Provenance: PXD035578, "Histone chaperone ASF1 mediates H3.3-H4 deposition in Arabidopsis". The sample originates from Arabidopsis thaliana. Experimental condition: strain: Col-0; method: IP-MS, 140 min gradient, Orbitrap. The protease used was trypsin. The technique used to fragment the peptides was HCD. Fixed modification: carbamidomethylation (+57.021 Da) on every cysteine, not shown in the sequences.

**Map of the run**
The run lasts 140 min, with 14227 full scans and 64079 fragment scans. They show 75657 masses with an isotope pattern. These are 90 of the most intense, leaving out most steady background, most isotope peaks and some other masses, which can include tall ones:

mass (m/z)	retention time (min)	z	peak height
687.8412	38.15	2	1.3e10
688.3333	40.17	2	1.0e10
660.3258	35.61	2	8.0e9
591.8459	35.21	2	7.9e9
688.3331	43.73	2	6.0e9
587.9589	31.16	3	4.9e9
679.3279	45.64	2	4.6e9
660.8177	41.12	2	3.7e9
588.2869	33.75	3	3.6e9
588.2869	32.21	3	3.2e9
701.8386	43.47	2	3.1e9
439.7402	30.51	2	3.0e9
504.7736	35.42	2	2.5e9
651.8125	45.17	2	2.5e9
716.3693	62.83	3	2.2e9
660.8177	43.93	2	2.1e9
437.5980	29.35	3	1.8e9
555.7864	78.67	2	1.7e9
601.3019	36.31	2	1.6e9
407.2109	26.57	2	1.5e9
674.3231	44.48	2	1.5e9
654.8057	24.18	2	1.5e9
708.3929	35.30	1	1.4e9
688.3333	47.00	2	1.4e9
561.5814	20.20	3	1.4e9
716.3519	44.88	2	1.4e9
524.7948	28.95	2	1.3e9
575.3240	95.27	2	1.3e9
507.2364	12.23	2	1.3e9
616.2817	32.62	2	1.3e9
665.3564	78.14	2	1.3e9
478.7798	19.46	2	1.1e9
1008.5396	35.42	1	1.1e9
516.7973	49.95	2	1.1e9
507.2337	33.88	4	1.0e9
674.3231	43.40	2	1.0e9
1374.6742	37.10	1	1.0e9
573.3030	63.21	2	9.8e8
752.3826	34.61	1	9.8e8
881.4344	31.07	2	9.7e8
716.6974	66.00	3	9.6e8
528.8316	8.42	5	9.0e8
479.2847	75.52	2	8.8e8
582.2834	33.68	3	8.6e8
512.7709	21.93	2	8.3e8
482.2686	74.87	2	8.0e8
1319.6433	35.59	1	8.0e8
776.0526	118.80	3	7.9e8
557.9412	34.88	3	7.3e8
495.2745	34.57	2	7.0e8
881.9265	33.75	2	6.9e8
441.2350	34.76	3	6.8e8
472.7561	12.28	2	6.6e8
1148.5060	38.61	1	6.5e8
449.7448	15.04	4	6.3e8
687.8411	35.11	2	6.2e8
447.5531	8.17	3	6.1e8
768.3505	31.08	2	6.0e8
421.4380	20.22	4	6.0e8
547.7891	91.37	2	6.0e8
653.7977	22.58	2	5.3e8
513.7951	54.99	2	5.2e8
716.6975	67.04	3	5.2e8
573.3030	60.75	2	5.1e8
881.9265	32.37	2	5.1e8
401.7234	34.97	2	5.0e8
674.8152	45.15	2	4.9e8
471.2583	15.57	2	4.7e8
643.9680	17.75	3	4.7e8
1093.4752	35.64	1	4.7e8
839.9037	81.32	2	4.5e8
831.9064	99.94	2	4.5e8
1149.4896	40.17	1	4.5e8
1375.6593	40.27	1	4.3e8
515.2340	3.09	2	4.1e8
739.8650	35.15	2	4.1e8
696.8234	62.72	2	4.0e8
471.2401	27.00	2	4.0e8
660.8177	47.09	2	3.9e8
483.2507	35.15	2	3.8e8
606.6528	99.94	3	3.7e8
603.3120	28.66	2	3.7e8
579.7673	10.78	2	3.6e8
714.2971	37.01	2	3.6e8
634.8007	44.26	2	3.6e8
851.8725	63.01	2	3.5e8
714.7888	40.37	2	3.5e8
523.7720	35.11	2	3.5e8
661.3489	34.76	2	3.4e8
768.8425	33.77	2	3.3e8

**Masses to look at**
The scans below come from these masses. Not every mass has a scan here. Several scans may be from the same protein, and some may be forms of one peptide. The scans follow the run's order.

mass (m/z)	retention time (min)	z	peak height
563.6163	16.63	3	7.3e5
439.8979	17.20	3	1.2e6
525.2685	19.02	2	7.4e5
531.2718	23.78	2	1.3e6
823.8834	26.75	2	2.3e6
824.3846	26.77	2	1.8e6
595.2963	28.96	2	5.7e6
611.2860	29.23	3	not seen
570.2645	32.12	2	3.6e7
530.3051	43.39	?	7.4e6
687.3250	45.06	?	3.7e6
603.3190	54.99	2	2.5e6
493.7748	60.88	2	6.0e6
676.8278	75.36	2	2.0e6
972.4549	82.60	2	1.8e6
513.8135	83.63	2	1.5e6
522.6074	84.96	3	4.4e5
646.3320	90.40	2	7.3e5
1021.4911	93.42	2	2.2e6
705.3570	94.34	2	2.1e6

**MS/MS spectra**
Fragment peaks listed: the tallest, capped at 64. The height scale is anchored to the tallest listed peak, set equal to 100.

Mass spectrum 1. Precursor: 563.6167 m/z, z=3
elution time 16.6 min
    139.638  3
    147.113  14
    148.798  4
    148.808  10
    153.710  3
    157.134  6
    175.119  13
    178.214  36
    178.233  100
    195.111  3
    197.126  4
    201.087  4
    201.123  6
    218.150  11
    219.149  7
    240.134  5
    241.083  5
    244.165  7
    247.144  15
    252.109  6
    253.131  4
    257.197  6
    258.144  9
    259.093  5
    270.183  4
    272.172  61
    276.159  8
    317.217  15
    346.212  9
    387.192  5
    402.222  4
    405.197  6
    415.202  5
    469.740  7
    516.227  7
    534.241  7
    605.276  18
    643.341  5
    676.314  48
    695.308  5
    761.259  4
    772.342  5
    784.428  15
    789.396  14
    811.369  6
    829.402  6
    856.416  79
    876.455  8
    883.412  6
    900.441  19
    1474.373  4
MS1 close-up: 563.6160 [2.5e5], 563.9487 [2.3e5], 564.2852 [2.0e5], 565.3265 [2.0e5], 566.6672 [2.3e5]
Peak identities: y1 = 147.113; y2 = 276.159; y3 = 405.197; y4 = 534.241; y5 = 605.276; y6 = 676.314; y7 = 789.396; b2 = 257.197; b5 = 643.341; b7 = 829.402; b7²⁺ = 415.202; b8 = 900.441; y2-H2O = 258.144; y3-H2O = 387.192; y4-H2O = 516.227; b8-NH3 = 883.412
Proposed peptide: KKQEEDAAIAAEEEK [very high, 99%]

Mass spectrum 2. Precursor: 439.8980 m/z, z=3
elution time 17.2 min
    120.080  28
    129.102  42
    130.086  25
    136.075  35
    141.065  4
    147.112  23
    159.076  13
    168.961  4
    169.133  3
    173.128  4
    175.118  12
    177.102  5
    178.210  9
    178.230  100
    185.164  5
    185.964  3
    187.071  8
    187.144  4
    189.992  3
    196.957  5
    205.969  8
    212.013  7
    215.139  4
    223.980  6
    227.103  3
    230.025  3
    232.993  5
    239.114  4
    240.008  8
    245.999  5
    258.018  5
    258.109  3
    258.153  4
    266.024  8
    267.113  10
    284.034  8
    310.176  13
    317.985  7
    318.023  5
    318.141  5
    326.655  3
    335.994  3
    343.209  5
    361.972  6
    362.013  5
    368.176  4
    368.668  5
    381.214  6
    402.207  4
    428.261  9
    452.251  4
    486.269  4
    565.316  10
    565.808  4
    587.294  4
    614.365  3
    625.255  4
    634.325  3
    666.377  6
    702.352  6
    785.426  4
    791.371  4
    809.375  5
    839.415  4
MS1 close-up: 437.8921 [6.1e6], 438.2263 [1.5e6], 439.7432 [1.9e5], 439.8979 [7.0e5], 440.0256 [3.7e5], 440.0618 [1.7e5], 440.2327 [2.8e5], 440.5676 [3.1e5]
Peak identities: y1 = 147.112; y2 = 310.176; y3 = 381.214; y4 = 452.251; y6 = 666.377; b6²⁺ = 326.655; y1-H2O = 129.102; y1-NH3 = 130.086; y7-H2O = 785.426; b2-NH3 = 227.103; b6-NH3²⁺ = 318.141; b7-H2O²⁺ = 368.176; b7-NH3²⁺ = 368.668; internal DAA = 258.109; imm. Y = 136.075
Proposed peptide: KDAAEHTLAAYK [high, 90%]

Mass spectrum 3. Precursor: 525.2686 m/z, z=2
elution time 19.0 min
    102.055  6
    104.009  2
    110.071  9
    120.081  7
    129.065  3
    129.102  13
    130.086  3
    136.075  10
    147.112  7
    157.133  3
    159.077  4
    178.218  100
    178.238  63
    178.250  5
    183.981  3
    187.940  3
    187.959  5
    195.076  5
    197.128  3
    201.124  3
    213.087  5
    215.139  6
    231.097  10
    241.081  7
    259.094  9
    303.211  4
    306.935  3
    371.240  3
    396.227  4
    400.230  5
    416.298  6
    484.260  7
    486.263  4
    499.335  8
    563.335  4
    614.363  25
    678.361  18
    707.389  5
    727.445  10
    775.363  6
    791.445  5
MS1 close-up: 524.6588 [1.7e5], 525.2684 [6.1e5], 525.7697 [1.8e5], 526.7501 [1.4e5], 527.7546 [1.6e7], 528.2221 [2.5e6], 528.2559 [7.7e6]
Peak identities: y1 = 147.112; y2 = 303.211; y3 = 416.298; y4 = 563.335; y5 = 678.361; y6 = 791.445; y6²⁺ = 396.227; b2 = 259.094; y1-H2O = 129.102; y1-NH3 = 130.086; y4-CH4SO = 499.335; y5-CH4SO = 614.363; y6-CH4SO = 727.445; b2-H2O = 241.081; a1 = 102.055; a2 = 231.097
Proposed peptide: EEIDM(ox)LRK [very high, 99%]

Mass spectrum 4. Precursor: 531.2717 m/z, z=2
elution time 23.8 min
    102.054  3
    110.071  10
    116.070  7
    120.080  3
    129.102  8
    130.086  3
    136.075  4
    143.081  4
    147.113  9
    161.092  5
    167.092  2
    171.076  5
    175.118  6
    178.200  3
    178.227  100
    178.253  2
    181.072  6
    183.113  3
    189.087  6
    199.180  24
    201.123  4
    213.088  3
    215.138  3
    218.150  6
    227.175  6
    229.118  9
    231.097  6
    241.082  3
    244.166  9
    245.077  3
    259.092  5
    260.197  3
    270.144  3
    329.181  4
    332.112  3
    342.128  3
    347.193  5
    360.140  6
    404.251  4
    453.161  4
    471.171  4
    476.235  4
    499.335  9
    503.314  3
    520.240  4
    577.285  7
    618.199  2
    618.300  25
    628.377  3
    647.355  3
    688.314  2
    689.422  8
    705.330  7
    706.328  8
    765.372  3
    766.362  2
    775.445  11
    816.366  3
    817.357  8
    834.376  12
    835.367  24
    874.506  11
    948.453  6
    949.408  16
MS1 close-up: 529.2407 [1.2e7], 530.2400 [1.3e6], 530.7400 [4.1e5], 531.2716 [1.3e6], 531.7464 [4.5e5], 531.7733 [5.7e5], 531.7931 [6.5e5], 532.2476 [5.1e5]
Peak identities: y1 = 147.113; y2 = 218.150; y3 = 347.193; y4 = 476.235; y5 = 577.285; y6 = 706.328; y7 = 835.367; y8 = 948.453; b2 = 227.175; y1-H2O = 129.102; y1-NH3 = 130.086; y2-NH3 = 201.123; y3-H2O = 329.181; y6-H2O = 688.314; y7-H2O = 817.357; a2 = 199.180; internal EET-H2O = 342.128; internal EET = 360.140; imm. E = 102.054
Proposed peptide: LLEETEEAK [very high, 99%]

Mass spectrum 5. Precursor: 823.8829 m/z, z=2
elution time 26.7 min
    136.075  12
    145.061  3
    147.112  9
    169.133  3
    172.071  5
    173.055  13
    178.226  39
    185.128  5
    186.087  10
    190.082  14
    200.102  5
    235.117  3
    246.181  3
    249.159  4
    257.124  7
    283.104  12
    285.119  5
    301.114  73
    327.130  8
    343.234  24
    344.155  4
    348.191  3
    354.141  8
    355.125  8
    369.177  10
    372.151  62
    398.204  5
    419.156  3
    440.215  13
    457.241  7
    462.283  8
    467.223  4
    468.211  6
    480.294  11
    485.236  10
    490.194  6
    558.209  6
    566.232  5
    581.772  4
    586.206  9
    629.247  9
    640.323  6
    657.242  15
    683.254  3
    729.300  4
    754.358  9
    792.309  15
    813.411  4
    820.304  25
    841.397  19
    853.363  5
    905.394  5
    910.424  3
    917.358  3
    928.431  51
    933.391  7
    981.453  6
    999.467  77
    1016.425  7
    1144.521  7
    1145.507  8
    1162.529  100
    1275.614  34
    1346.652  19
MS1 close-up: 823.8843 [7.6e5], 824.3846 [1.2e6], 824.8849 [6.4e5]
Peak identities: y1 = 147.112; y2 = 246.181; y3 = 343.234; y4 = 480.294; y5 = 640.323; y7 = 841.397; y8 = 928.431; y9 = 999.467; y10 = 1162.529; y10²⁺ = 581.772; y11 = 1275.614; y12 = 1346.652; b2 = 173.055; b3 = 301.114; b4 = 372.151; b5 = 485.236; y4-H2O = 462.283; y8-H2O = 910.424; y9-H2O = 981.453; y10-H2O = 1144.521; y10-NH3 = 1145.507; b3-H2O = 283.104; b4-H2O = 354.141; b4-NH3 = 355.125; b5-H2O = 467.223; b5-NH3 = 468.211; a2 = 145.061; a4 = 344.155; a5 = 457.241; internal AL = 185.128; internal GQ = 186.087; internal QA = 200.102; internal HP = 235.117; internal GQA = 257.124; internal ALY = 348.191; imm. Y = 136.075
Proposed peptide: DGQALYASSNCHPVK [very high, 99%]

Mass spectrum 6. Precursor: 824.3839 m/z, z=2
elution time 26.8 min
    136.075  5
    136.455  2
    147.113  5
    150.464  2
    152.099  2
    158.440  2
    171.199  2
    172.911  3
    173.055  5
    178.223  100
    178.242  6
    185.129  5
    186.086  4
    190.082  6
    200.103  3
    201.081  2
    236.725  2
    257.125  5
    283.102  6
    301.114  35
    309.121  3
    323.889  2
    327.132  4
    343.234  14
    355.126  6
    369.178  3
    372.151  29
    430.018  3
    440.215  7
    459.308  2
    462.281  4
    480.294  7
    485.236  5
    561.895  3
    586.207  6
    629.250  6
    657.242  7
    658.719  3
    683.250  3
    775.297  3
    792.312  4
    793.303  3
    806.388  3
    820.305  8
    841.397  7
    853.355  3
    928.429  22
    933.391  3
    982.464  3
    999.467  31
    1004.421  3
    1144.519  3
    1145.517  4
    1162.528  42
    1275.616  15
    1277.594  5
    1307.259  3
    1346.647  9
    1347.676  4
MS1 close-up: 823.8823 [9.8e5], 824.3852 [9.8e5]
Peak identities: y1 = 147.113; y3 = 343.234; y4 = 480.294; y7 = 841.397; y8 = 928.429; y9 = 999.467; y10 = 1162.528; y11 = 1275.616; y12 = 1346.647; b2 = 173.055; b3 = 301.114; b4 = 372.151; b5 = 485.236; y4-H2O = 462.281; y10-H2O = 1144.519; b3-H2O = 283.102; b4-NH3 = 355.126; internal AL = 185.129; internal GQ = 186.086; internal QA = 200.103; internal GQA = 257.125; imm. Y = 136.075; y10-H2O isotope = 1145.517
Proposed peptide: DGQALYASSNCHPVK picked at isotope +1 [very high, 99%]

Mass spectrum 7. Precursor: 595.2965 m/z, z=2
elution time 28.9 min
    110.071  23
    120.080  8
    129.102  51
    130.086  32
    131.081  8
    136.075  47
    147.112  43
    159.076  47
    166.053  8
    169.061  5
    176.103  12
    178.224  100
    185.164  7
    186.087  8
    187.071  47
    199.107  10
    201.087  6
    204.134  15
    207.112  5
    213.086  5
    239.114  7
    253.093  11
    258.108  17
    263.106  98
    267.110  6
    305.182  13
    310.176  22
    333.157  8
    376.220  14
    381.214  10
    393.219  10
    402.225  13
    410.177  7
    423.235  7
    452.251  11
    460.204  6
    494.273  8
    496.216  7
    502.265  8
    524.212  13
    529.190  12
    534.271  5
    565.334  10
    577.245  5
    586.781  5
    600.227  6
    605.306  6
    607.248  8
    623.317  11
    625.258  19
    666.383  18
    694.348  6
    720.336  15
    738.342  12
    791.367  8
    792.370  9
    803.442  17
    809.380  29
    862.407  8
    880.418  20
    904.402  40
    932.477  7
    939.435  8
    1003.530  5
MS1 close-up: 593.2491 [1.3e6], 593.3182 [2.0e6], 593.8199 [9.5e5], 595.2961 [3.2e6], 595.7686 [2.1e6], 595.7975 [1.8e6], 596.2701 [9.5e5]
Against scan 2, the neutral mass is about 128.09 Da lighter. The peaks in common include scan 2's y1, y2, y3, y4 and y6.
Peak identities: y1 = 147.112; y2 = 310.176; y3 = 381.214; y4 = 452.251; y5 = 565.334; y6 = 666.383; y7 = 803.442; y7²⁺ = 402.225; y8 = 932.477; y9 = 1003.530; y9²⁺ = 502.265; b2 = 187.071; b3 = 258.108; b5 = 524.212; b6 = 625.258; b7 = 738.342; b8 = 809.380; b9 = 880.418; y1-H2O = 129.102; y1-NH3 = 130.086; y7-H2O²⁺ = 393.219; b2-H2O = 169.061; b6-H2O = 607.248; b7-H2O = 720.336; b8-H2O = 791.367; b9-H2O = 862.407; a2 = 159.076; a5 = 496.216; p-NH3²⁺ = 586.781; internal AE = 201.087; internal HT = 239.114; internal EH = 267.110; internal HTLA = 423.235; imm. H = 110.071; imm. Y = 136.075
Proposed peptide: DAAEHTLAAYK [very high, 99%]

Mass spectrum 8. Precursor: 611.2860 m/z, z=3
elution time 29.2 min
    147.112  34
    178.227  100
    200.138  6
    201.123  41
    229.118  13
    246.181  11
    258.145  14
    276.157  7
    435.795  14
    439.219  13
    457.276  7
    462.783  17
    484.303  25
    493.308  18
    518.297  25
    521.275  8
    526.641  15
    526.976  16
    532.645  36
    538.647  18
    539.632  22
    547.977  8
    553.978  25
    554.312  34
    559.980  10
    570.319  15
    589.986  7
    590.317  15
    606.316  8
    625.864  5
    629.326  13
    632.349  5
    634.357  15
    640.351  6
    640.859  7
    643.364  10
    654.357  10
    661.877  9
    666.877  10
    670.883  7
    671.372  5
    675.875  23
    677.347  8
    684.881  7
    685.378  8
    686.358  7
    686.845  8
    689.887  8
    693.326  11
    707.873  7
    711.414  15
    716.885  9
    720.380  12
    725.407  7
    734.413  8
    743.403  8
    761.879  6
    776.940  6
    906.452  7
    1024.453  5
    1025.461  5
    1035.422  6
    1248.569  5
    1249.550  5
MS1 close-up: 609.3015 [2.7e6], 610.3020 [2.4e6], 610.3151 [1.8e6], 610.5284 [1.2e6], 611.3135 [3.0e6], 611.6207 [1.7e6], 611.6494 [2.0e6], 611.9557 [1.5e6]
Peak identities: y1 = 147.112; y2 = 276.157; y3 = 439.219; y8 = 1024.453; y10 = 1248.569; b2 = 229.118; y2-H2O = 258.145; a2 = 201.123; y8 isotope = 1025.461
Proposed peptide: VENLQSHDNNEIYEK [high, 90%]

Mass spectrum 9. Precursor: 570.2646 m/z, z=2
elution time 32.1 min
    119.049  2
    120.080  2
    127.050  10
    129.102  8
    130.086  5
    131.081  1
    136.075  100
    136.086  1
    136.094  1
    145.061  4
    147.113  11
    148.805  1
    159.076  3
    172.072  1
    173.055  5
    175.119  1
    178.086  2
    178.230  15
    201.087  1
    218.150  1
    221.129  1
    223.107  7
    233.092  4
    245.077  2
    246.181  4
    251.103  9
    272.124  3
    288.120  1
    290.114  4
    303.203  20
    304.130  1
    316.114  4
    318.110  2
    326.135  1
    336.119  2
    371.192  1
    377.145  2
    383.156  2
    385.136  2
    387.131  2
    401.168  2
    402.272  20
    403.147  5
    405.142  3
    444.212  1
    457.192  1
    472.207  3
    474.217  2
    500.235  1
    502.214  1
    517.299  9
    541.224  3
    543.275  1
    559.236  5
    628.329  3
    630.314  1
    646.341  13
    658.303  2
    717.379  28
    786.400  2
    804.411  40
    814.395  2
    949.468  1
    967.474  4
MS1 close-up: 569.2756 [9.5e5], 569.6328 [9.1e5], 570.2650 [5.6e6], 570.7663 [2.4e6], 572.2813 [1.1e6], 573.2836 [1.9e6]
Peak identities: y1 = 147.113; y2 = 246.181; y3 = 303.203; y4 = 402.272; y5 = 517.299; y6 = 646.341; y7 = 717.379; y8 = 804.411; y9 = 967.474; b2 = 173.055; b3 = 336.119; y1-H2O = 129.102; y1-NH3 = 130.086; y6-H2O = 628.329; y8-H2O = 786.400; y9-H2O = 949.468; b3-H2O = 318.110; b4-H2O = 405.142; a2 = 145.061; internal SA-CO = 131.081; internal SA = 159.076; internal AE = 201.087; internal YS-CO = 223.107; internal YS-H2O = 233.092; internal ED = 245.077; internal YS = 251.103; internal DVG = 272.124; internal SAE = 288.120; internal AED = 316.114; internal DVGV = 371.192; internal EDVG = 401.168; internal SAED = 403.147; imm. Y = 136.075
Proposed peptide: GDYSAEDVGVK [very high, 99%]

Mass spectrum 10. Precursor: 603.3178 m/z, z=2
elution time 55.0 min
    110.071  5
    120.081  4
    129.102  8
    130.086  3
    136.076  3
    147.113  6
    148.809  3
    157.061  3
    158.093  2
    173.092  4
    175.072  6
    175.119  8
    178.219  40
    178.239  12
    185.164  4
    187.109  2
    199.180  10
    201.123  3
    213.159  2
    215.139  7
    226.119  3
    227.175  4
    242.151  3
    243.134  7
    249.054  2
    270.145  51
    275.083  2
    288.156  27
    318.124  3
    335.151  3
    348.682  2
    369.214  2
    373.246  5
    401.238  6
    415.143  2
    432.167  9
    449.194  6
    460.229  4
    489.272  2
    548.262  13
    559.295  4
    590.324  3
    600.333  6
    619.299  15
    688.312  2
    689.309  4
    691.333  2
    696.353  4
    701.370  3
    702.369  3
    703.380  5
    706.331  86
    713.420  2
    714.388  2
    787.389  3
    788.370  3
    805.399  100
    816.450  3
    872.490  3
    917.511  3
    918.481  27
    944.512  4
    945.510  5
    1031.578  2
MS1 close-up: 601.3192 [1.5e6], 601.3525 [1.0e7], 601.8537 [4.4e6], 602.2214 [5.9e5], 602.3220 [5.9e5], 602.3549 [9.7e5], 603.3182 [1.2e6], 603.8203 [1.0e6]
Peak identities: y1 = 175.119; y2 = 335.151; y3 = 449.194; y4 = 548.262; y5 = 619.299; y6 = 706.331; y7 = 805.399; y8 = 918.481; y9 = 1031.578; b2 = 175.072; b3 = 288.156; b4 = 401.238; y1-NH3 = 158.093; y2-NH3 = 318.124; y3-NH3 = 432.167; y6-NH3 = 689.309; y7-H2O = 787.389; y7-NH3 = 788.370; b2-H2O = 157.061; b3-H2O = 270.145; a4 = 373.246; internal IV-CO = 185.164; internal VS = 187.109; internal LI-CO = 199.180; internal SL = 201.123; internal IV = 213.159; internal LI = 227.175; internal NC = 275.083
Proposed peptide: SSLIVSAVNCR [very high, 99%]

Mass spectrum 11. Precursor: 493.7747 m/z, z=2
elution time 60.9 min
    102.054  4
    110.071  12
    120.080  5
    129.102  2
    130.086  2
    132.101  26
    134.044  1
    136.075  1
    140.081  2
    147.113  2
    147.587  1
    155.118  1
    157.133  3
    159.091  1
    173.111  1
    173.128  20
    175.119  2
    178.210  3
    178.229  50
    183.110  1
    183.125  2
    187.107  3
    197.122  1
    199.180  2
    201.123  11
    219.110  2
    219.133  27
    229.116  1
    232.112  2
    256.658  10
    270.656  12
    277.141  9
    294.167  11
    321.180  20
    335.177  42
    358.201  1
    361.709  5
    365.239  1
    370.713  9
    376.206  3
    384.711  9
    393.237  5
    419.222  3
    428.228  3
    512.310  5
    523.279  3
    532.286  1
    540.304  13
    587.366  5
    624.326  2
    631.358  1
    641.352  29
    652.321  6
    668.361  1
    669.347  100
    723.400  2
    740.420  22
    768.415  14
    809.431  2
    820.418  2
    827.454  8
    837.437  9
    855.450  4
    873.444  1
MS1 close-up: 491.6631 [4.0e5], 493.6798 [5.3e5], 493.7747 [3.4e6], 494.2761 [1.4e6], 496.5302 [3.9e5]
Peak identities: y1 = 132.101; y2 = 219.133; b2 = 294.167; b3 = 393.237; b4 = 540.304; b4²⁺ = 270.656; b5 = 669.347; b5²⁺ = 335.177; b6 = 768.415; b6²⁺ = 384.711; b7 = 855.450; b7²⁺ = 428.228; y2-H2O = 201.123; b2-NH3 = 277.141; b3-NH3 = 376.206; b4-NH3 = 523.279; b5-NH3 = 652.321; b7-H2O = 837.437; b7-H2O²⁺ = 419.222; a3 = 365.239; a4 = 512.310; a5 = 641.352; a6 = 740.420; a7 = 827.454; internal VS = 187.107; internal EV = 229.116; internal RVFE = 532.286; imm. E = 102.054; imm. H = 110.071; imm. F = 120.080
Proposed peptide: HRVFEVSL [very high, 99%]

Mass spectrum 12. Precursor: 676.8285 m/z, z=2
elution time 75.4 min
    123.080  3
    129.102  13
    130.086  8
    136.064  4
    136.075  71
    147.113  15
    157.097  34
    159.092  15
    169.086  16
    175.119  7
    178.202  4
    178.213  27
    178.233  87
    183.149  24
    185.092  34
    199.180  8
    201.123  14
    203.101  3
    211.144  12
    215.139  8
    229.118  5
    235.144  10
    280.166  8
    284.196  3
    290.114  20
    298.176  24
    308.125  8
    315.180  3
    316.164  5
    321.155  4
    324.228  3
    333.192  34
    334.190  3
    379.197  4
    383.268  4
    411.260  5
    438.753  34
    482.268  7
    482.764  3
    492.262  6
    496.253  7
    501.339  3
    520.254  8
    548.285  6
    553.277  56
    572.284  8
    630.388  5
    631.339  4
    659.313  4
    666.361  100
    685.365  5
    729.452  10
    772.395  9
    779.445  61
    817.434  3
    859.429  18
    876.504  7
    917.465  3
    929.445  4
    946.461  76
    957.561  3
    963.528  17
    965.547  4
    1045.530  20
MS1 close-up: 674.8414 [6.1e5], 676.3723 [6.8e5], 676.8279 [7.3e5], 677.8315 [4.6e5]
Peak identities: y1 = 175.119; y4 = 572.284; y5 = 685.365; y6 = 772.395; y7 = 859.429; y8 = 946.461; y9 = 1045.530; b3 = 308.125; y2-NH3 = 321.155; b3-H2O = 290.114; imm. Y = 136.075
Proposed peptide: GSYVSSSLSFYR [very high, 99%]

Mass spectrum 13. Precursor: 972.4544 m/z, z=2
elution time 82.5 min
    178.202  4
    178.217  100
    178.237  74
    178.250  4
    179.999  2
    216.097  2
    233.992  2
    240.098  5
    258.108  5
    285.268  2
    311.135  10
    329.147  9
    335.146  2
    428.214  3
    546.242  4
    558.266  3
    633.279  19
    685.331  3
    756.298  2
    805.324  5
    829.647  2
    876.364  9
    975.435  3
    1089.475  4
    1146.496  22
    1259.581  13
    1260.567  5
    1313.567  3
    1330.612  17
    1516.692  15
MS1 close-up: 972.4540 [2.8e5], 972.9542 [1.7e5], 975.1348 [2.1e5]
Peak identities: y2 = 335.146; y4 = 546.242; y5 = 633.279; y7 = 805.324; y8 = 876.364; y9 = 975.435; y10 = 1089.475; y11 = 1146.496; y12 = 1259.581; y13 = 1330.612; y14 = 1516.692; b2 = 258.108; b3 = 329.147; b4 = 428.214; b6 = 685.331; b2-H2O = 240.098; b3-H2O = 311.135
Proposed peptide: EQAVWALGNVAGDSPNCR [very high, 99%]

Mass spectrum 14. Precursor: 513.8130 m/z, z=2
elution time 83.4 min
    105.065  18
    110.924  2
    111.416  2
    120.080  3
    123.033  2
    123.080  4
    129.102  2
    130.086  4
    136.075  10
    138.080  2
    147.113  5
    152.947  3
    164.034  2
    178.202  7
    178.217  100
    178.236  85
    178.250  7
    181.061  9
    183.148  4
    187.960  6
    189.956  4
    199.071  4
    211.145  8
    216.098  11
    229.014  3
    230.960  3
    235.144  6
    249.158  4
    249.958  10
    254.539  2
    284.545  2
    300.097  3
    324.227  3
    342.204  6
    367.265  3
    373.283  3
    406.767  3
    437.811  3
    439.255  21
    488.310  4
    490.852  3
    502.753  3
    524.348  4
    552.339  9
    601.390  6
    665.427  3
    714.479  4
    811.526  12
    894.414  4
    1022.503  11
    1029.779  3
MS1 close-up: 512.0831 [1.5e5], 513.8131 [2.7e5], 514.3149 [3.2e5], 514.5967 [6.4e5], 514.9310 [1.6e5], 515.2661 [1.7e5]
Peak identities: y1 = 147.113; y3 = 373.283; y4 = 488.310; y5 = 601.390; y6 = 714.479; y7 = 811.526; b2 = 216.098; y1-H2O = 129.102; y1-NH3 = 130.086; b2-NH3 = 199.071
Proposed peptide: SQPLIDIIK [high, 90%]

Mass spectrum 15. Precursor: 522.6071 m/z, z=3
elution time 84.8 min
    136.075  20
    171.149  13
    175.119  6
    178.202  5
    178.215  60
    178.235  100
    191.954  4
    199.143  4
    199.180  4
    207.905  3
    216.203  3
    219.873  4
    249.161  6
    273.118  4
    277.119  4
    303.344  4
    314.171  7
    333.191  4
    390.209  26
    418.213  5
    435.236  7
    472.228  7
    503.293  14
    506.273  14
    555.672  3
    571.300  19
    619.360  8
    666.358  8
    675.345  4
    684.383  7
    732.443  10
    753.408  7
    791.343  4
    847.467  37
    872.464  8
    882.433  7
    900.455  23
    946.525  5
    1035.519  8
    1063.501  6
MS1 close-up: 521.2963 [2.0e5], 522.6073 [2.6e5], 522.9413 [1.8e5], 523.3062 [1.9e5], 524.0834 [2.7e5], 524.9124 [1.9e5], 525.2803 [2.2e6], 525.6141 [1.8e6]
Peak identities: y1 = 175.119; y3 = 333.191; y4 = 390.209; y5 = 503.293; y6 = 666.358; y8 = 882.433; b3 = 472.228; b4 = 571.300; b5 = 684.383; b7 = 900.455; b6-H2O = 753.408; a7 = 872.464; imm. Y = 136.075
Proposed peptide: RWEVISEYIGTGR [very high, 99%]

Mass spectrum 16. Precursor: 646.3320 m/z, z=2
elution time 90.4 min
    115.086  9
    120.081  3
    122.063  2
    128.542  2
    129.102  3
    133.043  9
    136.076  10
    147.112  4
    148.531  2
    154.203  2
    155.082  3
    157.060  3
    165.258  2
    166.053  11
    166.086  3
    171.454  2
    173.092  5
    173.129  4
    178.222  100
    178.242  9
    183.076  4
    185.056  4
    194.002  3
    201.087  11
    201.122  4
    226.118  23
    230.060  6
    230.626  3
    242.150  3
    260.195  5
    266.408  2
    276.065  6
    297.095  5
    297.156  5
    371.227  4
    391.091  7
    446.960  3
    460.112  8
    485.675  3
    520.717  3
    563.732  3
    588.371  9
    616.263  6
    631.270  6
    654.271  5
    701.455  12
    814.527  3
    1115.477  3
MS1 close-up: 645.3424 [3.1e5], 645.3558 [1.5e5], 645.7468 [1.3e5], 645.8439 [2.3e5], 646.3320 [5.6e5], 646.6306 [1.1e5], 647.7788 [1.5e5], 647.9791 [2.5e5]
Peak identities: y1 = 147.112; y2 = 260.195; y5 = 588.371; y6 = 701.455; b2 = 276.065; b3 = 391.091; y1-H2O = 129.102; y3-NH3 = 371.227; b4-H2O = 460.112; a1 = 133.043
Proposed peptide: CDDSILSLQLK [very high, 99%]

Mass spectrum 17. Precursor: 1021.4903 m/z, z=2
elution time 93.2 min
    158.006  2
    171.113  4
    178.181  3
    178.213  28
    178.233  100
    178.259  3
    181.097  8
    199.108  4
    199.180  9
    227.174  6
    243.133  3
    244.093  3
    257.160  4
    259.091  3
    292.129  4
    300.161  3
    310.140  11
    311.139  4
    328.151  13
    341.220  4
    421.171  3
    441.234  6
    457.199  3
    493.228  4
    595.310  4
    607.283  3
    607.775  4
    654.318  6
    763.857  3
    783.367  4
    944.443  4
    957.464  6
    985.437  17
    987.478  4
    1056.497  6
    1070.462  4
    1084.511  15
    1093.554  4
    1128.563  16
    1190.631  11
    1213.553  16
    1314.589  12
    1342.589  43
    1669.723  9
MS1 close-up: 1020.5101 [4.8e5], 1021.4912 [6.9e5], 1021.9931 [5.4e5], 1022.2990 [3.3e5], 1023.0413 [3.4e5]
Peak identities: y11 = 1128.563; b6 = 654.318; b7 = 783.367; b9 = 985.437; b9²⁺ = 493.228; b10 = 1084.511; b11 = 1213.553; b11²⁺ = 607.283; b12 = 1342.589; b15 = 1669.723; a12 = 1314.589; internal EPT-H2O = 310.140; internal EPT = 328.151; internal PTEI = 441.234
Proposed peptide: VDRPADEMAVEEPTEIIGA [high, 90%]

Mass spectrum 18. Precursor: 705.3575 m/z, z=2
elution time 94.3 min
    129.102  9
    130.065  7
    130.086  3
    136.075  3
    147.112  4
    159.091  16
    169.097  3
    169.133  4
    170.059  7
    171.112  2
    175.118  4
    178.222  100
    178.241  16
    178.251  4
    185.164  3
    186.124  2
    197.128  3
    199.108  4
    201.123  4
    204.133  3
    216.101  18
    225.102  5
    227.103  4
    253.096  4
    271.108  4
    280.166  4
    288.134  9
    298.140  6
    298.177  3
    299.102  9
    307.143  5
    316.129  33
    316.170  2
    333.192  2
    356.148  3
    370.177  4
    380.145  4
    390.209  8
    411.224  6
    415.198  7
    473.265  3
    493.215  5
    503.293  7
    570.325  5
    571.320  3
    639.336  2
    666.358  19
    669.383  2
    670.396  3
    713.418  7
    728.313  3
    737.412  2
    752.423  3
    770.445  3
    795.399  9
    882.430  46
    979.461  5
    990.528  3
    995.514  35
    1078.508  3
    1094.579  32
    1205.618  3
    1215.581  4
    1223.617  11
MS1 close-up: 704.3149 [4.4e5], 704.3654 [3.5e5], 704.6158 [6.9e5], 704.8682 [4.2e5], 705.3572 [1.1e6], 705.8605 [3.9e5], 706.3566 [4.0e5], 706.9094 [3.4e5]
Compared with scan 15, this peptide measures about 156.10 Da lighter. Shared peaks include scan 15's y1, y3, y4, y5, y6 and y8. Moved by the same mass: scan 15's b3 to 316.129 (b2 here), b4 to 415.198 (b3 here).
Peak identities: y1 = 175.118; y3 = 333.192; y4 = 390.209; y5 = 503.293; y6 = 666.358; y7 = 795.399; y8 = 882.430; y9 = 995.514; y10 = 1094.579; y11 = 1223.617; b2 = 316.129; b3 = 415.198; y11-H2O = 1205.618; a2 = 288.134; internal IG = 171.112; internal IS = 201.123; internal SEY = 380.145; imm. Y = 136.075; imm. W = 159.091
Proposed peptide: WEVISEYIGTGR [very high, 99%]

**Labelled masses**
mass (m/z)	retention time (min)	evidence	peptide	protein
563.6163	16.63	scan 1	KKQEEDAAIAAEEEK	ATGLSA1
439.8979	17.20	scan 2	KDAAEHTLAAYK	GRF2
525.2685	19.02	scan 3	EEIDM(ox)LRK	ATGLSA1
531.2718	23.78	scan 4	LLEETEEAK	ATGLSA1
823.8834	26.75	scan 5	DGQALYASSNCHPVK	a variant or close relative of ATGLSA1
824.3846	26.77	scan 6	DGQALYASSNCHPVK picked at isotope +1	a variant or close relative of ATGLSA1
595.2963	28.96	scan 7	DAAEHTLAAYK	GRF2
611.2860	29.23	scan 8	VENLQSHDNNEIYEK	IMPA4
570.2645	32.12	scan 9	GDYSAEDVGVK	RPS3AA
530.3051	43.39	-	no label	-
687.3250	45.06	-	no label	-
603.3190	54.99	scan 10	SSLIVSAVNCR	Bromo domain-containing protein (A0A5S9XME9)
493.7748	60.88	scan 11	HRVFEVSL	RPS3AA (or a close relative)
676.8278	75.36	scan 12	GSYVSSSLSFYR	Bromo domain-containing protein (A0A5S9XME9)
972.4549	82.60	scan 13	EQAVWALGNVAGDSPNCR	IMPA4
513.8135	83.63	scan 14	SQPLIDIIK	Bromo domain-containing protein (A0A5S9XME9)
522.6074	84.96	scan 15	RWEVISEYIGTGR	ATGLSA1
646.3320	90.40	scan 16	CDDSILSLQLK	Bromo domain-containing protein (A0A5S9XME9)
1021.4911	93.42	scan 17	VDRPADEMAVEEPTEIIGA	RPS3AA
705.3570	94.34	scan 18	WEVISEYIGTGR	ATGLSA1

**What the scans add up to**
- Scans 1, 3, 4, 5, 6, 15 and 18: 6 peptides of DnaJ and Myb-like DNA-binding domain-containing protein (ATGLSA1, F4J6A8) or of its close relatives.
- Scans 2 and 7: 2 peptides of 14-3-3-like protein GF14 omega (GRF2, Q01525). These scans cover residues 145-156 of its 259 residues.
- Scans 8 and 13: 2 peptides of Importin subunit alpha-4 (IMPA4, O80480). These scans cover residues 183-200 and 478-492 of its 538 residues.
- Scans 9, 11 and 17: 3 peptides of Small ribosomal subunit protein eS1z (RPS3AA, Q9CAV0). These scans cover residues 63-70 and 233-262 of its 262 residues. 1 of the peptides could also come from a close relative.
- Scans 10, 12, 14 and 16: 4 peptides of Bromo domain-containing protein (At3g60110, A0A5S9XME9). These scans cover residues 85-95, 150-160, 300-308 and 351-362 of its 641 residues.